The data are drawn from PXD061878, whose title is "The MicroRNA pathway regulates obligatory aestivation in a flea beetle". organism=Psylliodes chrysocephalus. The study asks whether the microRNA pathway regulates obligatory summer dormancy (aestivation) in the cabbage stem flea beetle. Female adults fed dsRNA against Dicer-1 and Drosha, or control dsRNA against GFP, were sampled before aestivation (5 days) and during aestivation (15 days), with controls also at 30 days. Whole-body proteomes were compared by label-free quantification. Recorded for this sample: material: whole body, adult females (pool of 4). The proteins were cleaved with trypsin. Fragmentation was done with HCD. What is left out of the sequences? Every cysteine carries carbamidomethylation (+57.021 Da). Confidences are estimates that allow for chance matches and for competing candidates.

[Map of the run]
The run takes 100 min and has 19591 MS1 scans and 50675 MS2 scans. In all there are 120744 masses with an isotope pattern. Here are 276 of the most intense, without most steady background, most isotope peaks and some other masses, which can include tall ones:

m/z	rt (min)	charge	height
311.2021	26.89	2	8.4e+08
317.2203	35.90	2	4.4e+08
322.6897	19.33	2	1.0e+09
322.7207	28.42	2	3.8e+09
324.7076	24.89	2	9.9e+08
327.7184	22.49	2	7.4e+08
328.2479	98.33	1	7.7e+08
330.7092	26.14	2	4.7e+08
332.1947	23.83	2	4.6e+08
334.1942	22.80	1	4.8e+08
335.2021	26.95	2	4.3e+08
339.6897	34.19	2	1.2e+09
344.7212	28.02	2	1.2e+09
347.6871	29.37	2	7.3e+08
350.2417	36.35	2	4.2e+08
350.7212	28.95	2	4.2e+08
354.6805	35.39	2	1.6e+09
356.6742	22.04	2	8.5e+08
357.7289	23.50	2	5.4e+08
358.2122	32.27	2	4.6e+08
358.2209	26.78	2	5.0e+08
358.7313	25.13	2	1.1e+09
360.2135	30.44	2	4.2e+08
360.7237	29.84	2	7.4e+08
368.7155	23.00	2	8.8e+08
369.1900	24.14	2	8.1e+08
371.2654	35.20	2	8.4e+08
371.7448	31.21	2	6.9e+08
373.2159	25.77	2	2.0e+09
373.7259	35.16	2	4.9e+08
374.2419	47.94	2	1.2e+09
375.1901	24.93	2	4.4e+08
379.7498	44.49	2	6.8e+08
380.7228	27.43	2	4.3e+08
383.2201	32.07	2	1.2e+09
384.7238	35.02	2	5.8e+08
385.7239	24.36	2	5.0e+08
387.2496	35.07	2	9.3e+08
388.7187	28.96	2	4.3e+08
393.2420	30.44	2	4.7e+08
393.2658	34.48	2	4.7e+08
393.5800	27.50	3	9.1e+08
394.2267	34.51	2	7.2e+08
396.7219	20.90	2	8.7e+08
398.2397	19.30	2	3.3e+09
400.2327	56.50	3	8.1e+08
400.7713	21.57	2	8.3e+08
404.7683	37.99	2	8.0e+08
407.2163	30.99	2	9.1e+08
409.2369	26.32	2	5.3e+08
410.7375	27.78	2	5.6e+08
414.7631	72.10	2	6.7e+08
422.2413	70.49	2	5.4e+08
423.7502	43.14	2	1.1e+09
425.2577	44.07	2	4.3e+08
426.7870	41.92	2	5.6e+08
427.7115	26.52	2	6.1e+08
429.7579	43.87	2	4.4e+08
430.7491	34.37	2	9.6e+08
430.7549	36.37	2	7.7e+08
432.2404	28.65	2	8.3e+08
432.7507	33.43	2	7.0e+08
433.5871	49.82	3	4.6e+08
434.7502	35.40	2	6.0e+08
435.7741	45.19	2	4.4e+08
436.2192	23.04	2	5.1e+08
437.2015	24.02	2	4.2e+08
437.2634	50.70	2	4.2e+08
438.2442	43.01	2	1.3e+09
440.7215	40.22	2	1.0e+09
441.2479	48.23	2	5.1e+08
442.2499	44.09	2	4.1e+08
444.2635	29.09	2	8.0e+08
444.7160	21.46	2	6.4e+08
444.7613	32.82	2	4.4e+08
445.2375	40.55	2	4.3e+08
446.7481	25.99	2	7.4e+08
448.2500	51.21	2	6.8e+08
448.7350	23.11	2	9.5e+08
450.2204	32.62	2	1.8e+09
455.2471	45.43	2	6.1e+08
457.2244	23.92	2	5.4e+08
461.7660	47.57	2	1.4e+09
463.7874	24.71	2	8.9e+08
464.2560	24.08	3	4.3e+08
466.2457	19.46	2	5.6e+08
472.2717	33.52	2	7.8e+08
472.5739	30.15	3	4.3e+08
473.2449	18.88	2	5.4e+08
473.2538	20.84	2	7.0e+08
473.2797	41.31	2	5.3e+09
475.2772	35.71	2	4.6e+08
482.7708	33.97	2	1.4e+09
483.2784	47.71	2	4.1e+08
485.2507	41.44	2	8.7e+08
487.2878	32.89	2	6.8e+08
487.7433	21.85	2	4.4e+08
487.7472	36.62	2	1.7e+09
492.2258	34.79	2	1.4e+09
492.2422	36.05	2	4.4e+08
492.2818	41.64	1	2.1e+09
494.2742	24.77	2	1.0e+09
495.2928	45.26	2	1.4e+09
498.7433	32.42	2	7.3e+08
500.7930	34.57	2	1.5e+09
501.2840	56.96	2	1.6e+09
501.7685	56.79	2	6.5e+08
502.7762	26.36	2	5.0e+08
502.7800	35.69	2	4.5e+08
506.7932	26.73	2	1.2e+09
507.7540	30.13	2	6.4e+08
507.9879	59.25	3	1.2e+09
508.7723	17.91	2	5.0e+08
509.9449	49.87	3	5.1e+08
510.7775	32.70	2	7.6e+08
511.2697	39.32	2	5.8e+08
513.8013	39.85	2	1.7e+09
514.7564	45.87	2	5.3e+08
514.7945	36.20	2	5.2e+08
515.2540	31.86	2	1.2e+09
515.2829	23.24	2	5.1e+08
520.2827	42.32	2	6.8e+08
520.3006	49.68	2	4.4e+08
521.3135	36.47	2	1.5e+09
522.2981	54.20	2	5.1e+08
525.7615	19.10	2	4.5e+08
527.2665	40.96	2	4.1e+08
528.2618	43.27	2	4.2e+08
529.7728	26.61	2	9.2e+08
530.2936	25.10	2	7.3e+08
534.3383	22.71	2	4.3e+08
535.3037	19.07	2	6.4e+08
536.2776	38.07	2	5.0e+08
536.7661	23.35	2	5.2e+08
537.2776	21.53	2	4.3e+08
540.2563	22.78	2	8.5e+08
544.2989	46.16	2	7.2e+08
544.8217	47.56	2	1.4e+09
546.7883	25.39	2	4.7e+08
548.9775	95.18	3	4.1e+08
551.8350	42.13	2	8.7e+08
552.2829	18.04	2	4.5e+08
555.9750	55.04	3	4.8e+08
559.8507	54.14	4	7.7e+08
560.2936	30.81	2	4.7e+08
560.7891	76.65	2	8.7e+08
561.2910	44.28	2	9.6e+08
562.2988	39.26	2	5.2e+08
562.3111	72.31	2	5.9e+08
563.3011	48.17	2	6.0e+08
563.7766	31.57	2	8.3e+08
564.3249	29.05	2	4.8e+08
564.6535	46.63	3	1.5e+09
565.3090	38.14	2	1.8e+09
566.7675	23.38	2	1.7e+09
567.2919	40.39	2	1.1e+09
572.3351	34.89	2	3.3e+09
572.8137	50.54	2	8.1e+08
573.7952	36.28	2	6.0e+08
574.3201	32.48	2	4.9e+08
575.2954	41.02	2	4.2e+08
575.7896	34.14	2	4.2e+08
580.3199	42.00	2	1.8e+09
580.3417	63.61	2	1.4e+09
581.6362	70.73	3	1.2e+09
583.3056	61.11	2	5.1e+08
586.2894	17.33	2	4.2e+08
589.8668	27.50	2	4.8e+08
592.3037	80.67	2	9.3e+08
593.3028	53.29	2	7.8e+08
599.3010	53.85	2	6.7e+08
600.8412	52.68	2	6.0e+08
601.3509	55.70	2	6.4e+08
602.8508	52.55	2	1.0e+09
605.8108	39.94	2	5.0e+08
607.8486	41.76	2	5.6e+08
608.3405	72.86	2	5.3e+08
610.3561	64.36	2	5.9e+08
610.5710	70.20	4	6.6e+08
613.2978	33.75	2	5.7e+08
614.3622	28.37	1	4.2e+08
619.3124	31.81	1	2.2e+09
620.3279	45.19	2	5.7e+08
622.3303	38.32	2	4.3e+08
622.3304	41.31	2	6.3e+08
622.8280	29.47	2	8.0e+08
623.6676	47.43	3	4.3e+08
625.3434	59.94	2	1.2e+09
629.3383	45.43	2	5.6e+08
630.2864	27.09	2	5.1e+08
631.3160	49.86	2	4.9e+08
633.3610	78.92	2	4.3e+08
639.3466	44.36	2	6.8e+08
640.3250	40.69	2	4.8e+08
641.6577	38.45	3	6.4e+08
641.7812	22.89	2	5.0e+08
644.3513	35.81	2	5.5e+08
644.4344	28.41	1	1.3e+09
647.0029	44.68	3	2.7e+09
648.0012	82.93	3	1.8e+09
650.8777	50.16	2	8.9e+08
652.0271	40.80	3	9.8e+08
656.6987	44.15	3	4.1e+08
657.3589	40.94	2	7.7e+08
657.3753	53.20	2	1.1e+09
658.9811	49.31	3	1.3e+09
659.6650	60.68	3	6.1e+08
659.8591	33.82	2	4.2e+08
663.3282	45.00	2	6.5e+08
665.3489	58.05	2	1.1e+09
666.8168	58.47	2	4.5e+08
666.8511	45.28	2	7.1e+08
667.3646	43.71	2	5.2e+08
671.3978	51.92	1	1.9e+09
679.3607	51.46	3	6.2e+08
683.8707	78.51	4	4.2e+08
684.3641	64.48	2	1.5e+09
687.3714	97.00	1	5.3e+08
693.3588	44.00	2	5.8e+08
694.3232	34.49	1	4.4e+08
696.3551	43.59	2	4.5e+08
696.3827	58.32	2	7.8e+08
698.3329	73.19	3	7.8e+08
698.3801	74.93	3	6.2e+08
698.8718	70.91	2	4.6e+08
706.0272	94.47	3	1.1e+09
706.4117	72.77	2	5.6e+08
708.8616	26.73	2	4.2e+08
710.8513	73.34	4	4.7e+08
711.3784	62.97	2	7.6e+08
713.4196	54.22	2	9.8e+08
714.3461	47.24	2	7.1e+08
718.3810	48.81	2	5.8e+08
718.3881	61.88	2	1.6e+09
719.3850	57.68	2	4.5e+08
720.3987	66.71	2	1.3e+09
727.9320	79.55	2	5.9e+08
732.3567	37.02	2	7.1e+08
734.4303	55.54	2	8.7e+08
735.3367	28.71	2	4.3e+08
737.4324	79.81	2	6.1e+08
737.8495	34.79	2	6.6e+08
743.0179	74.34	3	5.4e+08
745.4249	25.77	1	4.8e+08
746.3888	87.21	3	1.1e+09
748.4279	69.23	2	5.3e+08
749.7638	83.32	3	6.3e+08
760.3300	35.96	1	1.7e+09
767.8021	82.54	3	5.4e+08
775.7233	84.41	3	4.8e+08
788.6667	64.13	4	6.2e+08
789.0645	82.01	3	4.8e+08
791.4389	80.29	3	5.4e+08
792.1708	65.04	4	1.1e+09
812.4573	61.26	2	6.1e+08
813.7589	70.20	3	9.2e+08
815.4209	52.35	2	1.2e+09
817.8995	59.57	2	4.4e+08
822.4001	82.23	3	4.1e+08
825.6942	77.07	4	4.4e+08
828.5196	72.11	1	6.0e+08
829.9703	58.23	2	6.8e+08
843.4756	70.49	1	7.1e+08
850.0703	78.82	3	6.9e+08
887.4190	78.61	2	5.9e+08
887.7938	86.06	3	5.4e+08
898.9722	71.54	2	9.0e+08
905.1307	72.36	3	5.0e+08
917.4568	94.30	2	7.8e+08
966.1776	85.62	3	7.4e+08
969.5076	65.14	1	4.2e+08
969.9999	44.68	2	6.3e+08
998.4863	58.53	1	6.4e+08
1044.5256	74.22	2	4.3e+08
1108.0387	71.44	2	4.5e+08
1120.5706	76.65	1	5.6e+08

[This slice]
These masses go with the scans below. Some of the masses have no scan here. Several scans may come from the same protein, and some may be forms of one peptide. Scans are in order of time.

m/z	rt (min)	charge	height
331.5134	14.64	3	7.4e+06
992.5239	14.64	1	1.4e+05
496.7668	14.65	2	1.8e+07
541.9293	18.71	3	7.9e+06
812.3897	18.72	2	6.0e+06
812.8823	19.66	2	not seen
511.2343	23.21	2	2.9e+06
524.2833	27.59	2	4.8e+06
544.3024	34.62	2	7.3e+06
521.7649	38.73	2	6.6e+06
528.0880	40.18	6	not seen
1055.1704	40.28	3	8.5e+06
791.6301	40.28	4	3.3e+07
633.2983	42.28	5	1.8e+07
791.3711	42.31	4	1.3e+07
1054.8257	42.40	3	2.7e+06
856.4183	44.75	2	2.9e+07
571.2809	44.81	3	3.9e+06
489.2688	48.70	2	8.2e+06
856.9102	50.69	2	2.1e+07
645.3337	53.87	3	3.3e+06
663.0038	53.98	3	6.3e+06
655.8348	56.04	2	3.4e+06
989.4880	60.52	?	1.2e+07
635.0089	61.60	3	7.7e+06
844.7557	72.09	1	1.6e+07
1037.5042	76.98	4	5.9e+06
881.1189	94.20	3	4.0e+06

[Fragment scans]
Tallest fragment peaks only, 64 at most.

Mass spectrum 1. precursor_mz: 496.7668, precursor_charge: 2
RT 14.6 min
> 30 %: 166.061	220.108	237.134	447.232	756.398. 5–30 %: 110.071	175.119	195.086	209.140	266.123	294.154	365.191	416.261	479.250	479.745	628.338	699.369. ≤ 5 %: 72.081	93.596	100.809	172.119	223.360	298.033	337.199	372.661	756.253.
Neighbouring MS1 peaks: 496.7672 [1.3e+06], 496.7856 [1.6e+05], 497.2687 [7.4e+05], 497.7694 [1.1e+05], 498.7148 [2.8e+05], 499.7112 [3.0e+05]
Leading candidate: VHGAPDAAVR
Confidence in the match: firm
Ion assignments: 72.08 [immonium V], 110.07 [immonium H], 175.12 [y1], 195.09 [HG internal], 209.14 [a2], 237.13 [b2], 266.12 [HGA internal], 294.15 [b3], 337.20 [a4], 365.19 [b4], 416.26 [y4], 447.23 [y9²⁺], 628.34 [y6], 699.37 [y7], 756.40 [y8]

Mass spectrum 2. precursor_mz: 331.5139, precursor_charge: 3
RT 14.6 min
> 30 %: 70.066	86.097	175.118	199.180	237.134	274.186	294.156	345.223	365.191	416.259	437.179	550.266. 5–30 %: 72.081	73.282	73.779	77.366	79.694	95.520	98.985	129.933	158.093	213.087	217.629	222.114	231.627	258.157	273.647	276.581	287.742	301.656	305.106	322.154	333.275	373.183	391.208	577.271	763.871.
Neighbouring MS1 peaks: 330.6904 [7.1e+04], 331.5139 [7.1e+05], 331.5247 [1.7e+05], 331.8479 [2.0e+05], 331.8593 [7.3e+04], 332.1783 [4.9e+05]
Same neutral mass as scan 1, in a different charge state and at about the same time. Recurring here: that scan's b2, b3, b4, y1 and y4.
Leading candidate: VHGAPDAAVR
Confidence in the match: firm
Ion assignments: 70.07 [immonium P], 72.08 [immonium V], 158.09 [y1-NH3], 175.12 [y1], 213.09 [PD internal], 231.63 [b5²⁺], 237.13 [b2], 274.19 [y2], 294.16 [b3], 345.22 [y3], 365.19 [b4], 416.26 [y4], 577.27 [b6]

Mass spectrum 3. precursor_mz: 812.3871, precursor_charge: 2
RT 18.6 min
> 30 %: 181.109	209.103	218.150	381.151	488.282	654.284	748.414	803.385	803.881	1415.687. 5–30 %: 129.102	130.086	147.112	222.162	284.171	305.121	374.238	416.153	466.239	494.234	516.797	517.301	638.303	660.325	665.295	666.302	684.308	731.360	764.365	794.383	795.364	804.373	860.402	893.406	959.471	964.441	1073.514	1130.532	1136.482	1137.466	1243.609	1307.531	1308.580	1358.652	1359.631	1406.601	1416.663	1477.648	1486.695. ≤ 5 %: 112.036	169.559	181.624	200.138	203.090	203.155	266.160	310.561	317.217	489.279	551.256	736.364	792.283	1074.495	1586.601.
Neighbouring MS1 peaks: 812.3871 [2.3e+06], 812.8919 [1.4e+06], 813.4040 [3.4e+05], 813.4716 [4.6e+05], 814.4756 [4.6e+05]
Leading candidate: HAGDLGNVEAGDNGVAK
Confidence in the match: firm
Ion assignments: 129.10 [y1-H2O], 130.09 [y1-NH3], 147.11 [y1], 181.11 [a2], 200.14 [y2-H2O], 209.10 [b2], 218.15 [y2], 317.22 [y3], 374.24 [y4], 381.15 [b4], 466.24 [a5], 488.28 [y5], 494.23 [b5], 551.26 [b6], 654.28 [b14²⁺], 660.33 [y7], 665.30 [b7], 731.36 [y8], 736.36 [a8], 764.37 [b8], 803.39 [p-H2O²⁺], 803.88 [p-NH3²⁺], 860.40 [y9], 893.41 [b9], 959.47 [y10], 964.44 [b10], 1073.51 [y11], 1130.53 [y12], 1136.48 [b12], 1243.61 [y13], 1307.53 [b14], 1358.65 [y14], 1406.60 [b15], 1415.69 [y15], 1477.65 [b16], 1486.70 [y16]

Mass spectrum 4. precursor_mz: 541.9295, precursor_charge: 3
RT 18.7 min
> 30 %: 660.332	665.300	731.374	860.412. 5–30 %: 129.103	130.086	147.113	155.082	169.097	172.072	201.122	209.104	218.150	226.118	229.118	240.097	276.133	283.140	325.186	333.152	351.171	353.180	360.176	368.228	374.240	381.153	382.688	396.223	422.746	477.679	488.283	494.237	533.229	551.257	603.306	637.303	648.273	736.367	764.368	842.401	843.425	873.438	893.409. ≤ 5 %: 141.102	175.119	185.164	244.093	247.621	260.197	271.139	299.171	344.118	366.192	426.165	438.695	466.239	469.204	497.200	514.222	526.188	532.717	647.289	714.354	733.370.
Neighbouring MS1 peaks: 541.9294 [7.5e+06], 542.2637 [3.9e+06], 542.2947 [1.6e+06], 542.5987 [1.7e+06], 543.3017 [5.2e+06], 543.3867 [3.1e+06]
The same neutral mass as scan 3, in a different charge state and at about the same time. Shared peaks include that scan's b9, y1, y2, y4, y5, y7, y8 and y9.
Leading candidate: HAGDLGNVEAGDNGVAK
Confidence in the match: firm
Ion assignments: 129.10 [y1-H2O], 130.09 [y1-NH3], 147.11 [y1], 172.07 [GN internal], 201.12 [y2-NH3], 209.10 [b2], 218.15 [y2], 229.12 [DL internal], 244.09 [AGD internal], 247.62 [b5²⁺], 271.14 [GNV internal], 276.13 [b6²⁺], 333.15 [b7²⁺], 344.12 [GDNG internal], 366.19 [y8²⁺], 374.24 [y4], 381.15 [b4], 382.69 [b8²⁺], 438.70 [b9-NH3²⁺], 466.24 [a5], 488.28 [y5], 494.24 [b5], 551.26 [b6], 603.31 [y6], 637.30 [a7], 647.29 [b7-H2O], 648.27 [b7-NH3], 660.33 [y7], 665.30 [b7], 731.37 [y8], 764.37 [b8], 842.40 [y9-H2O], 860.41 [y9], 893.41 [b9]

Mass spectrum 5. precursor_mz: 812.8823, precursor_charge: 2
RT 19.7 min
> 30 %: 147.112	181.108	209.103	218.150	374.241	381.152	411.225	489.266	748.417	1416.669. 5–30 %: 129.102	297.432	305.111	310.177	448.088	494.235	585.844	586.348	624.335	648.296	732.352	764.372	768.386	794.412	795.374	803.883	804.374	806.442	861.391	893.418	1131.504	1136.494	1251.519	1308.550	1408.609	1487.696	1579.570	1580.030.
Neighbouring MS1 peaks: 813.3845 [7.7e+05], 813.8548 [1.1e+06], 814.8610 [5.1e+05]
Compared with scan 4, this peptide measures about 0.98 Da heavier. Shared peaks include that scan's b2, b4, b5, b8, b9, y1, y2 and y4. Shifted by that mass: that scan's y5 to 489.27, y8 to 732.35, y9 to 861.39.
Leading candidate: HAGDLGNVEAGDN[+0.9840]GVAK
Confidence in the match: firm
Ion assignments: 129.10 [y1-H2O], 147.11 [y1], 181.11 [a2], 209.10 [b2], 218.15 [y2], 374.24 [y4], 381.15 [b4], 489.27 [y5], 494.24 [b5], 732.35 [y8], 764.37 [b8], 803.88 [p-H2O²⁺], 804.37 [p-NH3²⁺], 861.39 [y9], 893.42 [b9], 1136.49 [b12], 1251.52 [b13], 1308.55 [b14], 1416.67 [y15], 1487.70 [y16]

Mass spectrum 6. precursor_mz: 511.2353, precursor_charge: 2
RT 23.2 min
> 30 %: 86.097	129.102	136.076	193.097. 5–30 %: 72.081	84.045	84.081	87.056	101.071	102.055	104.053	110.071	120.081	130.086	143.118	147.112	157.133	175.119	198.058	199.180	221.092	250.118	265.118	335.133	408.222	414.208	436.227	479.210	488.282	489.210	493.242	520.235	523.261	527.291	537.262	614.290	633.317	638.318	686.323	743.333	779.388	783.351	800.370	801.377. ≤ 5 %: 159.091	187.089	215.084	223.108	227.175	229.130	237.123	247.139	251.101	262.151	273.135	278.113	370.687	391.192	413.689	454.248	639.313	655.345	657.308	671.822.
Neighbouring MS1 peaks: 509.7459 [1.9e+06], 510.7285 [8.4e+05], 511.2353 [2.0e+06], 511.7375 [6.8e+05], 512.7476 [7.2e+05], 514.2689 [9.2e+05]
Leading candidate: GYYTENFK
Confidence in the match: firm
Ion assignments: 84.05 [immonium E-H2O], 84.08 [immonium K-NH3], 87.06 [immonium N], 102.06 [immonium E], 120.08 [immonium F], 129.10 [y1-H2O], 130.09 [y1-NH3], 136.08 [immonium Y], 147.11 [y1], 193.10 [a2], 221.09 [b2], 391.19 [y3-NH3], 408.22 [y3], 520.24 [y4-NH3], 537.26 [y4], 638.32 [y5], 801.38 [y6]

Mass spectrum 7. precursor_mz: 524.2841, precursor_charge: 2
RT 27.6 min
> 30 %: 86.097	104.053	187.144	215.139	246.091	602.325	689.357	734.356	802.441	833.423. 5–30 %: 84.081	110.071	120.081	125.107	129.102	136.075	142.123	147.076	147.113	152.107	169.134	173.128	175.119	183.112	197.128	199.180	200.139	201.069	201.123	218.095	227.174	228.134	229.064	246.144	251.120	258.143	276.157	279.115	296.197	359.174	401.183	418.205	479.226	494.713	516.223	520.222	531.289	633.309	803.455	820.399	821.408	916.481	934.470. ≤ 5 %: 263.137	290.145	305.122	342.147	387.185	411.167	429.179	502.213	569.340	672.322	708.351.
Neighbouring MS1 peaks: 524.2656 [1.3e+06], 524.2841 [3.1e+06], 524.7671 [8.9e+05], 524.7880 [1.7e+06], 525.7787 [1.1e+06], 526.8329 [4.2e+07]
Leading candidate: LTVTLDEEK
Confidence in the match: firm
Ion assignments: 84.08 [immonium K-NH3], 86.10 [immonium L/I], 129.10 [y1-H2O], 147.11 [y1], 187.14 [a2], 197.13 [b2-H2O], 215.14 [b2], 258.14 [y2-H2O], 276.16 [y2], 296.20 [b3-H2O], 387.19 [y3-H2O], 502.21 [y4-H2O], 520.22 [y4], 633.31 [y5], 734.36 [y6], 833.42 [y7], 934.47 [y8]
Looks chimeric with: MNLSAIQDR (2+, m/z 524.27): 175.12 [y1], 246.09 [b2], 290.15 [y2], 359.17 [b3], 418.21 [y3], 531.29 [y4], 602.33 [y5], 689.36 [y6], 802.44 [y7], 916.48 [y8]

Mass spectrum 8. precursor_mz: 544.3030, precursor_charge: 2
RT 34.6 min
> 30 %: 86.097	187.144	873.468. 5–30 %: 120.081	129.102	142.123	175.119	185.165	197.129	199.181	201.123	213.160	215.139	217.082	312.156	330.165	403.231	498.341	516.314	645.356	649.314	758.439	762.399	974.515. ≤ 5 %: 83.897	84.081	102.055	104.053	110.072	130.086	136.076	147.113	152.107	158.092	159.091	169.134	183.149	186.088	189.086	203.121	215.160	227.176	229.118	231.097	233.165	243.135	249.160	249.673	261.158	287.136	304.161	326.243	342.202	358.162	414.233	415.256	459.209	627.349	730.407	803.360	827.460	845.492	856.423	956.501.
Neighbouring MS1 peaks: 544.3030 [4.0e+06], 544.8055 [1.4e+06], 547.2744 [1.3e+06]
Leading candidate: ITDIEIVER
Confidence in the match: firm
Ion assignments: 86.10 [immonium L/I], 102.06 [immonium E], 158.09 [y1-NH3], 175.12 [y1], 185.17 [IV-CO internal], 187.14 [a2], 189.09 [TD-CO internal], 197.13 [b2-H2O], 201.12 [DI-CO internal], 213.16 [IV internal], 215.14 [b2], 217.08 [TD internal], 229.12 [DI internal], 243.14 [IE internal], 287.14 [y2-NH3], 304.16 [y2], 312.16 [b3-H2O], 330.17 [b3], 342.20 [EIV internal], 358.16 [DIE internal], 403.23 [y3], 459.21 [TDIE internal], 516.31 [y4], 627.35 [y5-H2O], 645.36 [y5], 758.44 [y6], 873.47 [y7], 956.50 [y8-H2O], 974.52 [y8]

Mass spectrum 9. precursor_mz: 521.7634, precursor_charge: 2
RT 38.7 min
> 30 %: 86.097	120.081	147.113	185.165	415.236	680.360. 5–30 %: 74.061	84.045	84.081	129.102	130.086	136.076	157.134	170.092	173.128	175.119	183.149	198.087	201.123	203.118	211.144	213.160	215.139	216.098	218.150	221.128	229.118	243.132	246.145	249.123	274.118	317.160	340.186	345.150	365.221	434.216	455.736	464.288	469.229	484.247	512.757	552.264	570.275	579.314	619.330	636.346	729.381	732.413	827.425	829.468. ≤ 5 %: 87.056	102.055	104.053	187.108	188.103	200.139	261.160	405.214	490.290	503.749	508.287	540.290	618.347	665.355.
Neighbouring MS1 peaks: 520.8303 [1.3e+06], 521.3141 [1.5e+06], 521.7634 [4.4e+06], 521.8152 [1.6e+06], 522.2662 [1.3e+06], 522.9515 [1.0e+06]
Leading candidate: GGTFTDVFAK
Confidence in the match: firm
Ion assignments: 74.06 [immonium T], 84.08 [immonium K-NH3], 87.06 [a2], 120.08 [immonium F], 129.10 [y1-H2O], 130.09 [y1-NH3], 147.11 [y1], 188.10 [a3], 198.09 [b3-H2O], 200.14 [y2-H2O], 201.12 [y2-NH3], 216.10 [b3], 218.15 [y2], 365.22 [y3], 405.21 [y7-H2O²⁺], 455.74 [y8-H2O²⁺], 464.29 [y4], 484.25 [y9-H2O²⁺], 512.76 [p-H2O²⁺], 579.31 [y5], 680.36 [y6], 827.43 [y7]
Looks chimeric with: LVPLEETIK (2+, m/z 521.31): 213.16 [b2], 490.29 [y4], 619.33 [y5], 732.41 [y6], 829.47 [y7]

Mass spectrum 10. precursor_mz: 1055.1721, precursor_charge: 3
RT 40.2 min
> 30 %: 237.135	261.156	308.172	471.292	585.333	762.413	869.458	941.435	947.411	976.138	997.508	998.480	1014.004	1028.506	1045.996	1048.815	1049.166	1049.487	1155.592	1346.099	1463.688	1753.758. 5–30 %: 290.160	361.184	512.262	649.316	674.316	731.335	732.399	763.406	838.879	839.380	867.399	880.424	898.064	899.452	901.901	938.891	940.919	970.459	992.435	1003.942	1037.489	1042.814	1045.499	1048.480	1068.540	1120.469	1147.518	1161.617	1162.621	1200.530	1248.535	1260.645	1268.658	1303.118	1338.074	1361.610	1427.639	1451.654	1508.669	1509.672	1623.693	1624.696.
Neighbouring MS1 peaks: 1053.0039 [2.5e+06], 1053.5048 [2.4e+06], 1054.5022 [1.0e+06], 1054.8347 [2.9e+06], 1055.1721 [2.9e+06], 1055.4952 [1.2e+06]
Leading candidate: GLHGFHIHEFGDNTNGCISAGAHFNPLNK with an M+2 precursor
Confidence in the match: good
Ion assignments: 261.16 [y2], 290.16 [b3-H2O], 308.17 [b3], 471.29 [y4], 512.26 [b5], 585.33 [y5], 649.32 [b6], 674.32 [b12²⁺], 731.34 [b13²⁺], 732.40 [y6], 762.41 [b7], 838.88 [b15²⁺], 839.38 [b15²⁺+i], 867.40 [b16²⁺], 869.46 [y7], 899.45 [b8], 938.89 [b17-NH3²⁺], 947.41 [b17²⁺], 997.51 [y9], 1003.94 [b18²⁺], 1028.51 [b9], 1048.48 [p-H2O³⁺], 1048.82 [p-NH3³⁺], 1068.54 [y10], 1155.59 [y11], 1200.53 [y22²⁺], 1268.66 [y12], 1346.10 [b25²⁺], 1427.64 [y26²⁺]

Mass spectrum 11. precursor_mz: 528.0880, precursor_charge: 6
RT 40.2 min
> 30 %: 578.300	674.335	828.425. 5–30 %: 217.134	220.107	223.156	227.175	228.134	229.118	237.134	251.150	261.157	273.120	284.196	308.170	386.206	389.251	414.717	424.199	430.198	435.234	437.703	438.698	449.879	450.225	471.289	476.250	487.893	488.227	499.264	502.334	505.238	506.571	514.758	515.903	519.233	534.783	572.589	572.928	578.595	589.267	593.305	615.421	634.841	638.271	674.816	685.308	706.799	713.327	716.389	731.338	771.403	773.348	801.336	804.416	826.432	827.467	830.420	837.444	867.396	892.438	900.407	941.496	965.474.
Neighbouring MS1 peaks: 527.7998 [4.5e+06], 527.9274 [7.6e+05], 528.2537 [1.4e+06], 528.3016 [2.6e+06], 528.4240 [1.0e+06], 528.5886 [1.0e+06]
Leading candidate: GLHGFHIHEFGDNTNGCISAGAHFNPLNK with an M+2 precursor
Confidence in the match: good
Ion assignments: 261.16 [y2], 273.12 [TNG internal], 308.17 [b3], 435.23 [y7²⁺], 449.88 [b12³⁺], 471.29 [y4], 487.89 [b13³⁺], 488.23 [b13³⁺+i], 499.26 [y9²⁺], 514.76 [b9²⁺], 534.78 [y10²⁺], 578.30 [y11²⁺], 578.60 [b16³⁺], 634.84 [y12²⁺], 731.34 [b13²⁺], 773.35 [b14-NH3²⁺], 867.40 [b16²⁺]

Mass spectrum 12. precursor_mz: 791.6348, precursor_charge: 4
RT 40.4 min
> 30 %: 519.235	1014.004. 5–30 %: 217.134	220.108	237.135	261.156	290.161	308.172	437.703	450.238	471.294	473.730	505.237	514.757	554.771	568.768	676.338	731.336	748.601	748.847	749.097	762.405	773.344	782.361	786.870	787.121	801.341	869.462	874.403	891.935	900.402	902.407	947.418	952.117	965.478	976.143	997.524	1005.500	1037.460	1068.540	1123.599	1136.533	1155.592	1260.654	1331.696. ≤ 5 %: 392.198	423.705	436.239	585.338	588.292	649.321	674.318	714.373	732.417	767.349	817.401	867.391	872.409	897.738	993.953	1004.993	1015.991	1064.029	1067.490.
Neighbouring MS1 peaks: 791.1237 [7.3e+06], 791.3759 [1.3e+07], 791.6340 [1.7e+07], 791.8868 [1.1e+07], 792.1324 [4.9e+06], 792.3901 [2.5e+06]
Leading candidate: GLHGFHIHEFGDNTNGCISAGAHFNPLNK with an M+2 precursor
Confidence in the match: good
Ion assignments: 261.16 [y2], 290.16 [b3-H2O], 308.17 [b3], 450.24 [b8²⁺], 471.29 [y4], 514.76 [b9²⁺], 585.34 [y5], 588.29 [b10²⁺], 649.32 [b6], 674.32 [b12²⁺], 731.34 [b13²⁺], 732.42 [y6], 748.60 [y27⁴⁺], 748.85 [y27⁴⁺+i], 749.10 [y27⁴⁺+2i], 762.41 [b7], 773.34 [b14-NH3²⁺], 786.87 [p-NH3⁴⁺], 787.12 [p-NH3⁴⁺+i], 867.39 [b16²⁺], 869.46 [y7], 897.74 [b25³⁺], 947.42 [b17²⁺], 952.12 [y26³⁺], 993.95 [y19²⁺], 997.52 [y9], 1067.49 [y20²⁺], 1155.59 [y11]

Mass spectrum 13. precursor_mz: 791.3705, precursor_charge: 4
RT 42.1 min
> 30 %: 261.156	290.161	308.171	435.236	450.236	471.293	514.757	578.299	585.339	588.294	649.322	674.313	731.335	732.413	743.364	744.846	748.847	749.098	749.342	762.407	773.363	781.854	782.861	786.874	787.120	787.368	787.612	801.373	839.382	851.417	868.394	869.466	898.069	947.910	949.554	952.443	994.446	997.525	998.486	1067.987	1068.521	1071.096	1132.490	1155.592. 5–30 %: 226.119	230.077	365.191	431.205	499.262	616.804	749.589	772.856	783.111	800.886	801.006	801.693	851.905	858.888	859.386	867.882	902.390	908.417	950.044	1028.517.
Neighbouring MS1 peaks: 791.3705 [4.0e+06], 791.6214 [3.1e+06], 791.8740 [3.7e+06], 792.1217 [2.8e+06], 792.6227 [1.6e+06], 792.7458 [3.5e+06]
Leading candidate: GLHGFHIHEFGDNTN[+0.9840]GCISAGAHFNPLNK
Confidence in the match: firm
Ion assignments: 230.08 [DN internal], 261.16 [y2], 290.16 [b3-H2O], 308.17 [b3], 365.19 [b4], 435.24 [y7²⁺], 450.24 [b8²⁺], 471.29 [y4], 499.26 [y9²⁺], 514.76 [b9²⁺], 578.30 [y11²⁺], 585.34 [y5], 588.29 [b10²⁺], 616.80 [b11²⁺], 649.32 [b6], 674.31 [b12²⁺], 731.34 [b13²⁺], 732.41 [y6], 743.36 [y14²⁺], 748.85 [y27⁴⁺], 749.10 [y27⁴⁺+i], 749.34 [y27⁴⁺+2i], 749.59 [y27⁴⁺+3i], 762.41 [b7], 772.86 [b14-H2O²⁺], 773.36 [b14-H2O²⁺+i], 781.85 [b14²⁺], 786.87 [p-H2O⁴⁺], 787.12 [p-NH3⁴⁺], 787.37 [p-NH3⁴⁺+i], 787.61 [p-NH3⁴⁺+2i], 800.89 [y15²⁺], 839.38 [b15²⁺], 851.42 [y16²⁺], 858.89 [b16-H2O²⁺], 859.39 [b16-NH3²⁺], 867.88 [b16²⁺], 869.47 [y7], 898.07 [b25³⁺], 908.42 [y17²⁺], 947.91 [b17²⁺], 952.44 [y26³⁺], 994.45 [y19²⁺], 997.53 [y9], 1028.52 [b9], 1067.99 [y20²⁺], 1132.49 [y21²⁺], 1155.59 [y11]

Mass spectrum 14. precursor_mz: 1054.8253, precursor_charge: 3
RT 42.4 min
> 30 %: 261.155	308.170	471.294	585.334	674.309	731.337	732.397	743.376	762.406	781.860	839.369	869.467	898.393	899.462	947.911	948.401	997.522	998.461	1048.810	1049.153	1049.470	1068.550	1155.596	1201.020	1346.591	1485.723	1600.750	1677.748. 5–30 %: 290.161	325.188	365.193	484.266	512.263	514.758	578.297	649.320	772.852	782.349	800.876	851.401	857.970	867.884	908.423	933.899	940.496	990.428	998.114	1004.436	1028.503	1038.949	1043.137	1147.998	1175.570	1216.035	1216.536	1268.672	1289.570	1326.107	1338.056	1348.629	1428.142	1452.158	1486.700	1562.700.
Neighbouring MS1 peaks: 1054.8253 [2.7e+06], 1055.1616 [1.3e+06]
The same neutral mass as scan 13, at another charge and at about the same time. Shared peaks include scan 13's y7, y9, y11, y11²⁺, y14²⁺, y15²⁺, y16²⁺ and y17²⁺.
Leading candidate: GLHGFHIHEFGDNTN[+0.9840]GCISAGAHFNPLNK
Confidence in the match: firm
Ion assignments: 261.16 [y2], 290.16 [b3-H2O], 308.17 [b3], 325.19 [NPL internal], 365.19 [b4], 471.29 [y4], 484.27 [a5], 512.26 [b5], 514.76 [b9²⁺], 578.30 [y11²⁺], 585.33 [y5], 649.32 [b6], 674.31 [b12²⁺], 731.34 [b13²⁺], 732.40 [y6], 743.38 [y14²⁺], 762.41 [b7], 772.85 [b14-H2O²⁺], 781.86 [b14²⁺], 800.88 [y15²⁺], 839.37 [b15²⁺], 851.40 [y16²⁺], 867.88 [b16²⁺], 869.47 [y7], 899.46 [b8], 908.42 [y17²⁺], 940.50 [y8], 947.91 [b17²⁺], 997.52 [y9], 998.11 [y27³⁺], 1004.44 [b18²⁺], 1028.50 [b9], 1038.95 [b19-H2O²⁺], 1048.81 [p-H2O³⁺], 1049.15 [p-NH3³⁺], 1068.55 [y10], 1155.60 [y11], 1175.57 [b10], 1201.02 [y22²⁺], 1216.04 [b23²⁺], 1216.54 [b23²⁺+i], 1268.67 [y12], 1289.57 [b24²⁺], 1326.11 [y24²⁺], 1338.06 [b25-NH3²⁺], 1346.59 [b25²⁺], 1428.14 [y26²⁺], 1485.72 [y14], 1562.70 [b14], 1600.75 [y15], 1677.75 [b15]

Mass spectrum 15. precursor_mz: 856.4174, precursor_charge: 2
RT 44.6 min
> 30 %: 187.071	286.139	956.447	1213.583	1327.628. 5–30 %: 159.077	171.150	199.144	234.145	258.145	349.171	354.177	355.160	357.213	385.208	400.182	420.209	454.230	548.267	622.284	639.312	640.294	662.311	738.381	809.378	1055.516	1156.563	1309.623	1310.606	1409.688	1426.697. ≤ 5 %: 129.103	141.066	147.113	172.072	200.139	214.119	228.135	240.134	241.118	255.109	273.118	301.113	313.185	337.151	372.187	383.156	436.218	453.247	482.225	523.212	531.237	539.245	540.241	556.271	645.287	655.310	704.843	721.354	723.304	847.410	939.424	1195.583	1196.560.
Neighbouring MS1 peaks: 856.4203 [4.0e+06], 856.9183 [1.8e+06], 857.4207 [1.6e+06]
Leading candidate: GEVVNGTVFFNQADSK
Confidence in the match: firm
Ion assignments: 129.10 [y1-H2O], 147.11 [y1], 159.08 [a2], 171.15 [VV-CO internal], 172.07 [NG internal], 187.07 [b2], 199.14 [VV internal], 214.12 [VN internal], 234.15 [y2], 255.11 [NGT-H2O internal], 258.15 [a3], 273.12 [NGT internal], 286.14 [b3], 313.19 [VVN internal], 349.17 [y3], 357.21 [a4], 372.19 [VNGT internal], 385.21 [b4], 420.21 [y4], 482.23 [b5-NH3], 531.24 [y5-NH3], 539.25 [b6-NH3], 548.27 [y5], 556.27 [b6], 639.31 [b7-H2O], 640.29 [b7-NH3], 645.29 [y6-NH3], 655.31 [y12-H2O²⁺], 662.31 [y6], 704.84 [y13-H2O²⁺], 738.38 [b8-H2O], 809.38 [y7], 847.41 [p-H2O²⁺], 939.42 [y8-NH3], 956.45 [y8], 1055.52 [y9], 1156.56 [y10], 1195.58 [y11-H2O], 1196.56 [y11-NH3], 1213.58 [y11], 1309.62 [y12-H2O], 1310.61 [y12-NH3], 1327.63 [y12], 1426.70 [y13]

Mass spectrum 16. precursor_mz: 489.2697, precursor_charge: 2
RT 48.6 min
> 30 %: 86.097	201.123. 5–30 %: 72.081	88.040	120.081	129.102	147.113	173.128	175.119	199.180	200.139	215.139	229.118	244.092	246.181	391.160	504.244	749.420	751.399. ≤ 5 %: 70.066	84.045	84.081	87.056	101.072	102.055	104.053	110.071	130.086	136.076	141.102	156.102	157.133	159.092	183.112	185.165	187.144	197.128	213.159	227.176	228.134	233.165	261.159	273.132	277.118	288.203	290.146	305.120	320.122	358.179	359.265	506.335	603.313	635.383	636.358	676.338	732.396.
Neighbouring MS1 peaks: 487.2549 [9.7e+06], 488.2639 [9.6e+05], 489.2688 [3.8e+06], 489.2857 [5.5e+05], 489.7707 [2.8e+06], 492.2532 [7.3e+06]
Leading candidate: DINEFLVK
Confidence in the match: firm
Ion assignments: 72.08 [immonium V], 84.05 [immonium E-H2O], 84.08 [immonium K-NH3], 86.10 [immonium L/I], 87.06 [immonium N], 88.04 [a1], 102.06 [immonium E], 120.08 [immonium F], 129.10 [y1-H2O], 130.09 [y1-NH3], 147.11 [y1], 185.17 [LV-CO internal], 200.14 [IN-CO internal], 201.12 [a2], 213.16 [LV internal], 228.13 [IN internal], 229.12 [b2], 233.17 [FL-CO internal], 244.09 [NE internal], 246.18 [y2], 261.16 [FL internal], 277.12 [EF internal], 359.27 [y3], 391.16 [NEF internal], 504.24 [INEF internal], 506.34 [y4], 732.40 [y6-NH3], 749.42 [y6]

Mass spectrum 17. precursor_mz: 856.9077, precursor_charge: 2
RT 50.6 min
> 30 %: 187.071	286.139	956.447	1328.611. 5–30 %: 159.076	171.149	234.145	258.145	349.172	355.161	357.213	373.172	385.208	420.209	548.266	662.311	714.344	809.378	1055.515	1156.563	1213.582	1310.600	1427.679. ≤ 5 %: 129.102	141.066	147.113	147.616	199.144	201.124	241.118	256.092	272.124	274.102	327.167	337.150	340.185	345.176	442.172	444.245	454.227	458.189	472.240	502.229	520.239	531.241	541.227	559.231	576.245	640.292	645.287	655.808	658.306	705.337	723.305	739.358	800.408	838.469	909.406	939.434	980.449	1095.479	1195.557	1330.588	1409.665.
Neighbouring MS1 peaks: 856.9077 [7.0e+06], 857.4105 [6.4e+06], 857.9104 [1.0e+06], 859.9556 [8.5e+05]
Against scan 15, the neutral mass is about 0.98 Da heavier. The peaks in common include scan 15's y4, y5, y6, y7, y8, y9, y10 and y11. Shifted by that mass: that scan's y12 to 1328.61, y13 to 1427.68.
Leading candidate: GEVVN[+0.9840]GTVFFNQADSK
Confidence in the match: firm
Ion assignments: 129.10 [y1-H2O], 147.11 [y1], 159.08 [a2], 171.15 [VV-CO internal], 187.07 [b2], 199.14 [VV internal], 201.12 [TV internal], 234.15 [y2], 256.09 [N[+0.9840]GT-H2O internal], 258.15 [a3], 272.12 [VN[+0.9840]G internal], 274.10 [N[+0.9840]GT internal], 286.14 [b3], 349.17 [y3], 357.21 [a4], 373.17 [VN[+0.9840]GT internal], 385.21 [b4], 420.21 [y4], 531.24 [y5-NH3], 548.27 [y5], 640.29 [b7-H2O], 645.29 [y6-NH3], 655.81 [y12-H2O²⁺], 658.31 [b7], 662.31 [y6], 705.34 [y13-H2O²⁺], 714.34 [y13²⁺], 739.36 [b8-H2O], 809.38 [y7], 956.45 [y8], 1055.52 [y9], 1156.56 [y10], 1213.58 [y11], 1310.60 [y12-H2O], 1328.61 [y12], 1409.67 [y13-H2O], 1427.68 [y13]

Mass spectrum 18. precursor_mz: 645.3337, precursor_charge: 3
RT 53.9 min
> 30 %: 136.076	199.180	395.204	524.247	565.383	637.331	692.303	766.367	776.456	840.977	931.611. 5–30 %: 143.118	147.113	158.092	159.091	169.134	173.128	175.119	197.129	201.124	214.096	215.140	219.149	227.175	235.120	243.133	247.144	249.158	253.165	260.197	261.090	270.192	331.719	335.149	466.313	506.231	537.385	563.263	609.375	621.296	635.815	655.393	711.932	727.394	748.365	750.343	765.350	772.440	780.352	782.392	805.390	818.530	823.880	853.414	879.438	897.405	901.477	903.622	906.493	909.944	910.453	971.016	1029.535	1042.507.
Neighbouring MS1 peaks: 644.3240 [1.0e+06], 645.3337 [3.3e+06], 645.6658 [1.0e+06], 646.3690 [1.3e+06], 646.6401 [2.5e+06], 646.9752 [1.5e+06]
Leading candidate: RPEILYEQVLEIDCR with an M+1 precursor
Confidence in the match: firm
Ion assignments: 136.08 [immonium Y], 158.09 [y1-NH3], 175.12 [y1], 335.15 [y2], 563.26 [y4], 609.38 [b5], 692.30 [y5], 772.44 [b6], 805.39 [y6], 901.48 [b7], 1029.54 [b8]

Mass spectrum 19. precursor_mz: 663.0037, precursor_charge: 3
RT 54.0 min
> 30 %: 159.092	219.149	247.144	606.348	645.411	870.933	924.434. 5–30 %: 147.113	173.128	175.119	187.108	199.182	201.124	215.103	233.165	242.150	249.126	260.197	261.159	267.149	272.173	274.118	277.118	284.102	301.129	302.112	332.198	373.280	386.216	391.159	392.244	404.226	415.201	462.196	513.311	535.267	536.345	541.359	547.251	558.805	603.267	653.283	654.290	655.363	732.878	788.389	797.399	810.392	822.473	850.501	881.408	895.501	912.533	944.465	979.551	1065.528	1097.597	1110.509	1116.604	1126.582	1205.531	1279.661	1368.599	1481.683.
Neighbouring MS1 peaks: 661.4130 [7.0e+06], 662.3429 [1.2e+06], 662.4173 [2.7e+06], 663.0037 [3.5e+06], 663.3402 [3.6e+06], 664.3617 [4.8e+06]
Leading candidate: VFFENAYHETNVYLLK
Confidence in the match: firm
Ion assignments: 147.11 [y1], 219.15 [a2], 247.14 [b2], 260.20 [y2], 373.28 [y3], 391.16 [FEN internal], 462.20 [FENA internal], 536.35 [y4], 558.81 [y9²⁺], 732.88 [y12²⁺], 788.39 [y13-H2O²⁺], 797.40 [y13²⁺], 850.50 [y7], 870.93 [y14²⁺], 944.47 [y15²⁺], 979.55 [y8], 1116.60 [y9], 1279.66 [y10]

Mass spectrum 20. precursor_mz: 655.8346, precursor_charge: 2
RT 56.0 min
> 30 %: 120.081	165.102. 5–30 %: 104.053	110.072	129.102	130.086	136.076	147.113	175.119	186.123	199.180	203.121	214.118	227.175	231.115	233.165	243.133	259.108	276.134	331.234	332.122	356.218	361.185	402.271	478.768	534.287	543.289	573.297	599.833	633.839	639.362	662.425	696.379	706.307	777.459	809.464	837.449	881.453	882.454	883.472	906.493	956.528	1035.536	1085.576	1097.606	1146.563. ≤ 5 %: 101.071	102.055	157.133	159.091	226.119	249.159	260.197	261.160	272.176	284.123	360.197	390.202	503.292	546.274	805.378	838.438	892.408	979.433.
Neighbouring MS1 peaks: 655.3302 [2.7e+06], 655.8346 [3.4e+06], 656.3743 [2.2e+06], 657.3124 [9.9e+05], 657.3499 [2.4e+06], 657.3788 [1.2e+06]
Leading candidate: FQEEDFIAAIK
Confidence in the match: firm
Ion assignments: 101.07 [immonium Q], 102.06 [immonium E], 120.08 [immonium F], 129.10 [y1-H2O], 130.09 [y1-NH3], 147.11 [y1], 259.11 [b2-NH3], 260.20 [y2], 276.13 [b2], 331.23 [y3], 402.27 [y4], 573.30 [y10-H2O²⁺], 662.43 [y6], 906.49 [y8], 1035.54 [y9]

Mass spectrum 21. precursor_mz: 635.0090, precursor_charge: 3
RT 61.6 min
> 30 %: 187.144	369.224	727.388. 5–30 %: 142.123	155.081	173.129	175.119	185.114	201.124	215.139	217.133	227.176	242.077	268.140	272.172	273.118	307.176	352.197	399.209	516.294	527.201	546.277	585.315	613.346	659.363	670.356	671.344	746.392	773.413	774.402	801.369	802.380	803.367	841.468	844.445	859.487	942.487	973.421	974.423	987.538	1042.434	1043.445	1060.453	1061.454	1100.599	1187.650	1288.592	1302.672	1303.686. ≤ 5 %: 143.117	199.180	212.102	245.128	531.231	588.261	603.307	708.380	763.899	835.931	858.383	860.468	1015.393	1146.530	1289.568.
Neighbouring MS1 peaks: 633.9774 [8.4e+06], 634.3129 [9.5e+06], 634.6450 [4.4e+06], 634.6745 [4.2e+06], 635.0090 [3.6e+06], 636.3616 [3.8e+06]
Leading candidate: TIGSQLDSIQLSIFSHR with an M+1 precursor
Confidence in the match: firm
Ion assignments: 175.12 [y1], 187.14 [a2], 215.14 [b2], 273.12 [GSQ internal], 399.21 [y3], 546.28 [y4], 585.32 [y10-H2O²⁺], 659.36 [y5], 708.38 [y12²⁺], 746.39 [y6], 763.90 [y13-NH3²⁺], 774.40 [a8], 802.38 [b8], 835.93 [y15-NH3²⁺], 841.47 [y7-H2O], 844.45 [y15²⁺], 859.49 [y7], 987.54 [y8], 1100.60 [y9], 1187.65 [y10], 1302.67 [y11], 1303.69 [y11+i]

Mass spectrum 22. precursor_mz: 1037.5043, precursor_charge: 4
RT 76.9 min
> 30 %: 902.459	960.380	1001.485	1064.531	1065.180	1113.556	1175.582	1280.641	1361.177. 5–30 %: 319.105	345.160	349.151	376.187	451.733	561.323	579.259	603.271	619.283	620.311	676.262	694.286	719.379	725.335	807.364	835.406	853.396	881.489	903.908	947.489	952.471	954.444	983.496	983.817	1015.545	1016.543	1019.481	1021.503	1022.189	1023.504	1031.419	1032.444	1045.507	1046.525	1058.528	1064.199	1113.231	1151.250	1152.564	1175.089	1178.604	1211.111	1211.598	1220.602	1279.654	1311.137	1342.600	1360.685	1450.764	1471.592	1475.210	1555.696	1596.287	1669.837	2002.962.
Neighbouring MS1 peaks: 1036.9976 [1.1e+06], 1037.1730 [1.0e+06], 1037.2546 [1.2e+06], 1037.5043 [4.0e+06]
Leading candidate: LDFSCALFGADGGLVSNAPHIPVHLGSMQEAVQYQMGAR with an M+3 precursor
Confidence in the match: good
Ion assignments: 319.11 [SCA internal], 345.16 [CAL internal], 376.19 [b3], 694.29 [b6], 725.34 [y6], 807.36 [b7], 853.40 [y7], 952.47 [y8], 954.44 [b8], 1001.49 [y18²⁺], 1021.50 [y29³⁺], 1023.50 [y9], 1064.20 [y31³⁺], 1064.53 [y31³⁺+i], 1113.23 [y32³⁺], 1113.56 [y32³⁺+i], 1152.56 [y10], 1175.09 [y21²⁺], 1175.58 [y21²⁺+i], 1311.14 [y24²⁺], 1360.69 [y25²⁺], 1361.18 [y25²⁺+i], 1555.70 [y14]

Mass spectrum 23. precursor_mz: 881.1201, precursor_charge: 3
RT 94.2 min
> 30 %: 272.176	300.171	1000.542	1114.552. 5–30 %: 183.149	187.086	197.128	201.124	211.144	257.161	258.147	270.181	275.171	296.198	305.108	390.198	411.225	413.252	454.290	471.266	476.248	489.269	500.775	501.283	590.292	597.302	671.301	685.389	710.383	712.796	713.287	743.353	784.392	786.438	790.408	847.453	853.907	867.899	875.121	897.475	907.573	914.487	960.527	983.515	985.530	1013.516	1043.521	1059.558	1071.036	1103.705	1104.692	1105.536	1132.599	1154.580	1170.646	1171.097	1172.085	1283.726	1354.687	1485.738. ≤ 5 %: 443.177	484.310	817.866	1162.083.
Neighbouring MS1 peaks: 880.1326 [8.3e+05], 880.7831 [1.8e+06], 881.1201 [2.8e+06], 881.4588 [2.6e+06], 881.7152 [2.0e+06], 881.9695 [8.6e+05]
Leading candidate: unassigned

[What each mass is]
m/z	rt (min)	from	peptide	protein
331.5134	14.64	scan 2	VHGAPDAAVR	Superoxide dismutase [Cu-Zn] (A0A9P0CWJ3)
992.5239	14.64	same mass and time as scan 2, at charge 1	VHGAPDAAVR	Superoxide dismutase [Cu-Zn] (A0A9P0CWJ3)
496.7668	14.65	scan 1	VHGAPDAAVR	Superoxide dismutase [Cu-Zn] (A0A9P0CWJ3)
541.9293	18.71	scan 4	HAGDLGNVEAGDNGVAK	Superoxide dismutase [Cu-Zn] (A0A9P0CWJ3)
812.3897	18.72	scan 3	HAGDLGNVEAGDNGVAK	Superoxide dismutase [Cu-Zn] (A0A9P0CWJ3)
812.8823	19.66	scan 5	HAGDLGNVEAGDN[+0.9840]GVAK	Superoxide dismutase [Cu-Zn] (A0A9P0CWJ3)
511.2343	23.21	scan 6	GYYTENFK	5-oxoprolinase (A0A9P0D7I7)
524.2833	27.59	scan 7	LTVTLDEEK	5-oxoprolinase (A0A9P0D7I7)
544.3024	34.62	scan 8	ITDIEIVER	5-oxoprolinase (A0A9P0D7I7)
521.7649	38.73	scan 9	GGTFTDVFAK	5-oxoprolinase (A0A9P0D7I7)
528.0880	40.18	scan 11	GLHGFHIHEFGDNTNGCISAGAHFNPLNK with an M+2 precursor	Superoxide dismutase [Cu-Zn] (A0A9P0CWJ3)
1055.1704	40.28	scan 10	GLHGFHIHEFGDNTNGCISAGAHFNPLNK with an M+2 precursor	Superoxide dismutase [Cu-Zn] (A0A9P0CWJ3)
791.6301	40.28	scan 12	GLHGFHIHEFGDNTNGCISAGAHFNPLNK with an M+2 precursor	Superoxide dismutase [Cu-Zn] (A0A9P0CWJ3)
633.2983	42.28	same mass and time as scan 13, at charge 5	GLHGFHIHEFGDNTN[+0.9840]GCISAGAHFNPLNK	Superoxide dismutase [Cu-Zn] (A0A9P0CWJ3)
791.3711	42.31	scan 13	GLHGFHIHEFGDNTN[+0.9840]GCISAGAHFNPLNK	Superoxide dismutase [Cu-Zn] (A0A9P0CWJ3)
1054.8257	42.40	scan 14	GLHGFHIHEFGDNTN[+0.9840]GCISAGAHFNPLNK	Superoxide dismutase [Cu-Zn] (A0A9P0CWJ3)
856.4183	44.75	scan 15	GEVVNGTVFFNQADSK	Superoxide dismutase [Cu-Zn] (A0A9P0CWJ3)
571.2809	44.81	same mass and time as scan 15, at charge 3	GEVVNGTVFFNQADSK	Superoxide dismutase [Cu-Zn] (A0A9P0CWJ3)
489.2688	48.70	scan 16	DINEFLVK	5-oxoprolinase (A0A9P0D7I7)
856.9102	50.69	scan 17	GEVVN[+0.9840]GTVFFNQADSK	Superoxide dismutase [Cu-Zn] (A0A9P0CWJ3)
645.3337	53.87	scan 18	RPEILYEQVLEIDCR with an M+1 precursor	5-oxoprolinase (A0A9P0D7I7)
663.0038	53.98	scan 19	VFFENAYHETNVYLLK	5-oxoprolinase (A0A9P0D7I7)
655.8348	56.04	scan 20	FQEEDFIAAIK	5-oxoprolinase (A0A9P0D7I7)
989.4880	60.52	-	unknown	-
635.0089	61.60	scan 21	TIGSQLDSIQLSIFSHR with an M+1 precursor	5-oxoprolinase (A0A9P0D7I7)
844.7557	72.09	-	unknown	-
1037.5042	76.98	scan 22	LDFSCALFGADGGLVSNAPHIPVHLGSMQEAVQYQMGAR with an M+3 precursor	5-oxoprolinase (A0A9P0D7I7)
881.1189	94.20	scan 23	unknown	-

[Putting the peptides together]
- Scans 1, 2, 3, 4, 5, 10, 11, 12, 13, 14, 15 and 17: 4 peptides of Superoxide dismutase [Cu-Zn] (PSYICH_LOCUS7006, A0A9P0CWJ3). These scans cover residues 11-26 and 41-96 of its 154 residues.
- Scans 6, 7, 8, 9, 16, 18, 19, 20, 21 and 22: 10 peptides of 5-oxoprolinase (PSYICH_LOCUS11104, A0A9P0D7I7). These scans cover residues 16-25, 126-140, 441-448, 546-553, 671-686, 734-750, 775-813, 897-907, 996-1004 and 1143-1151 of its 1290 residues.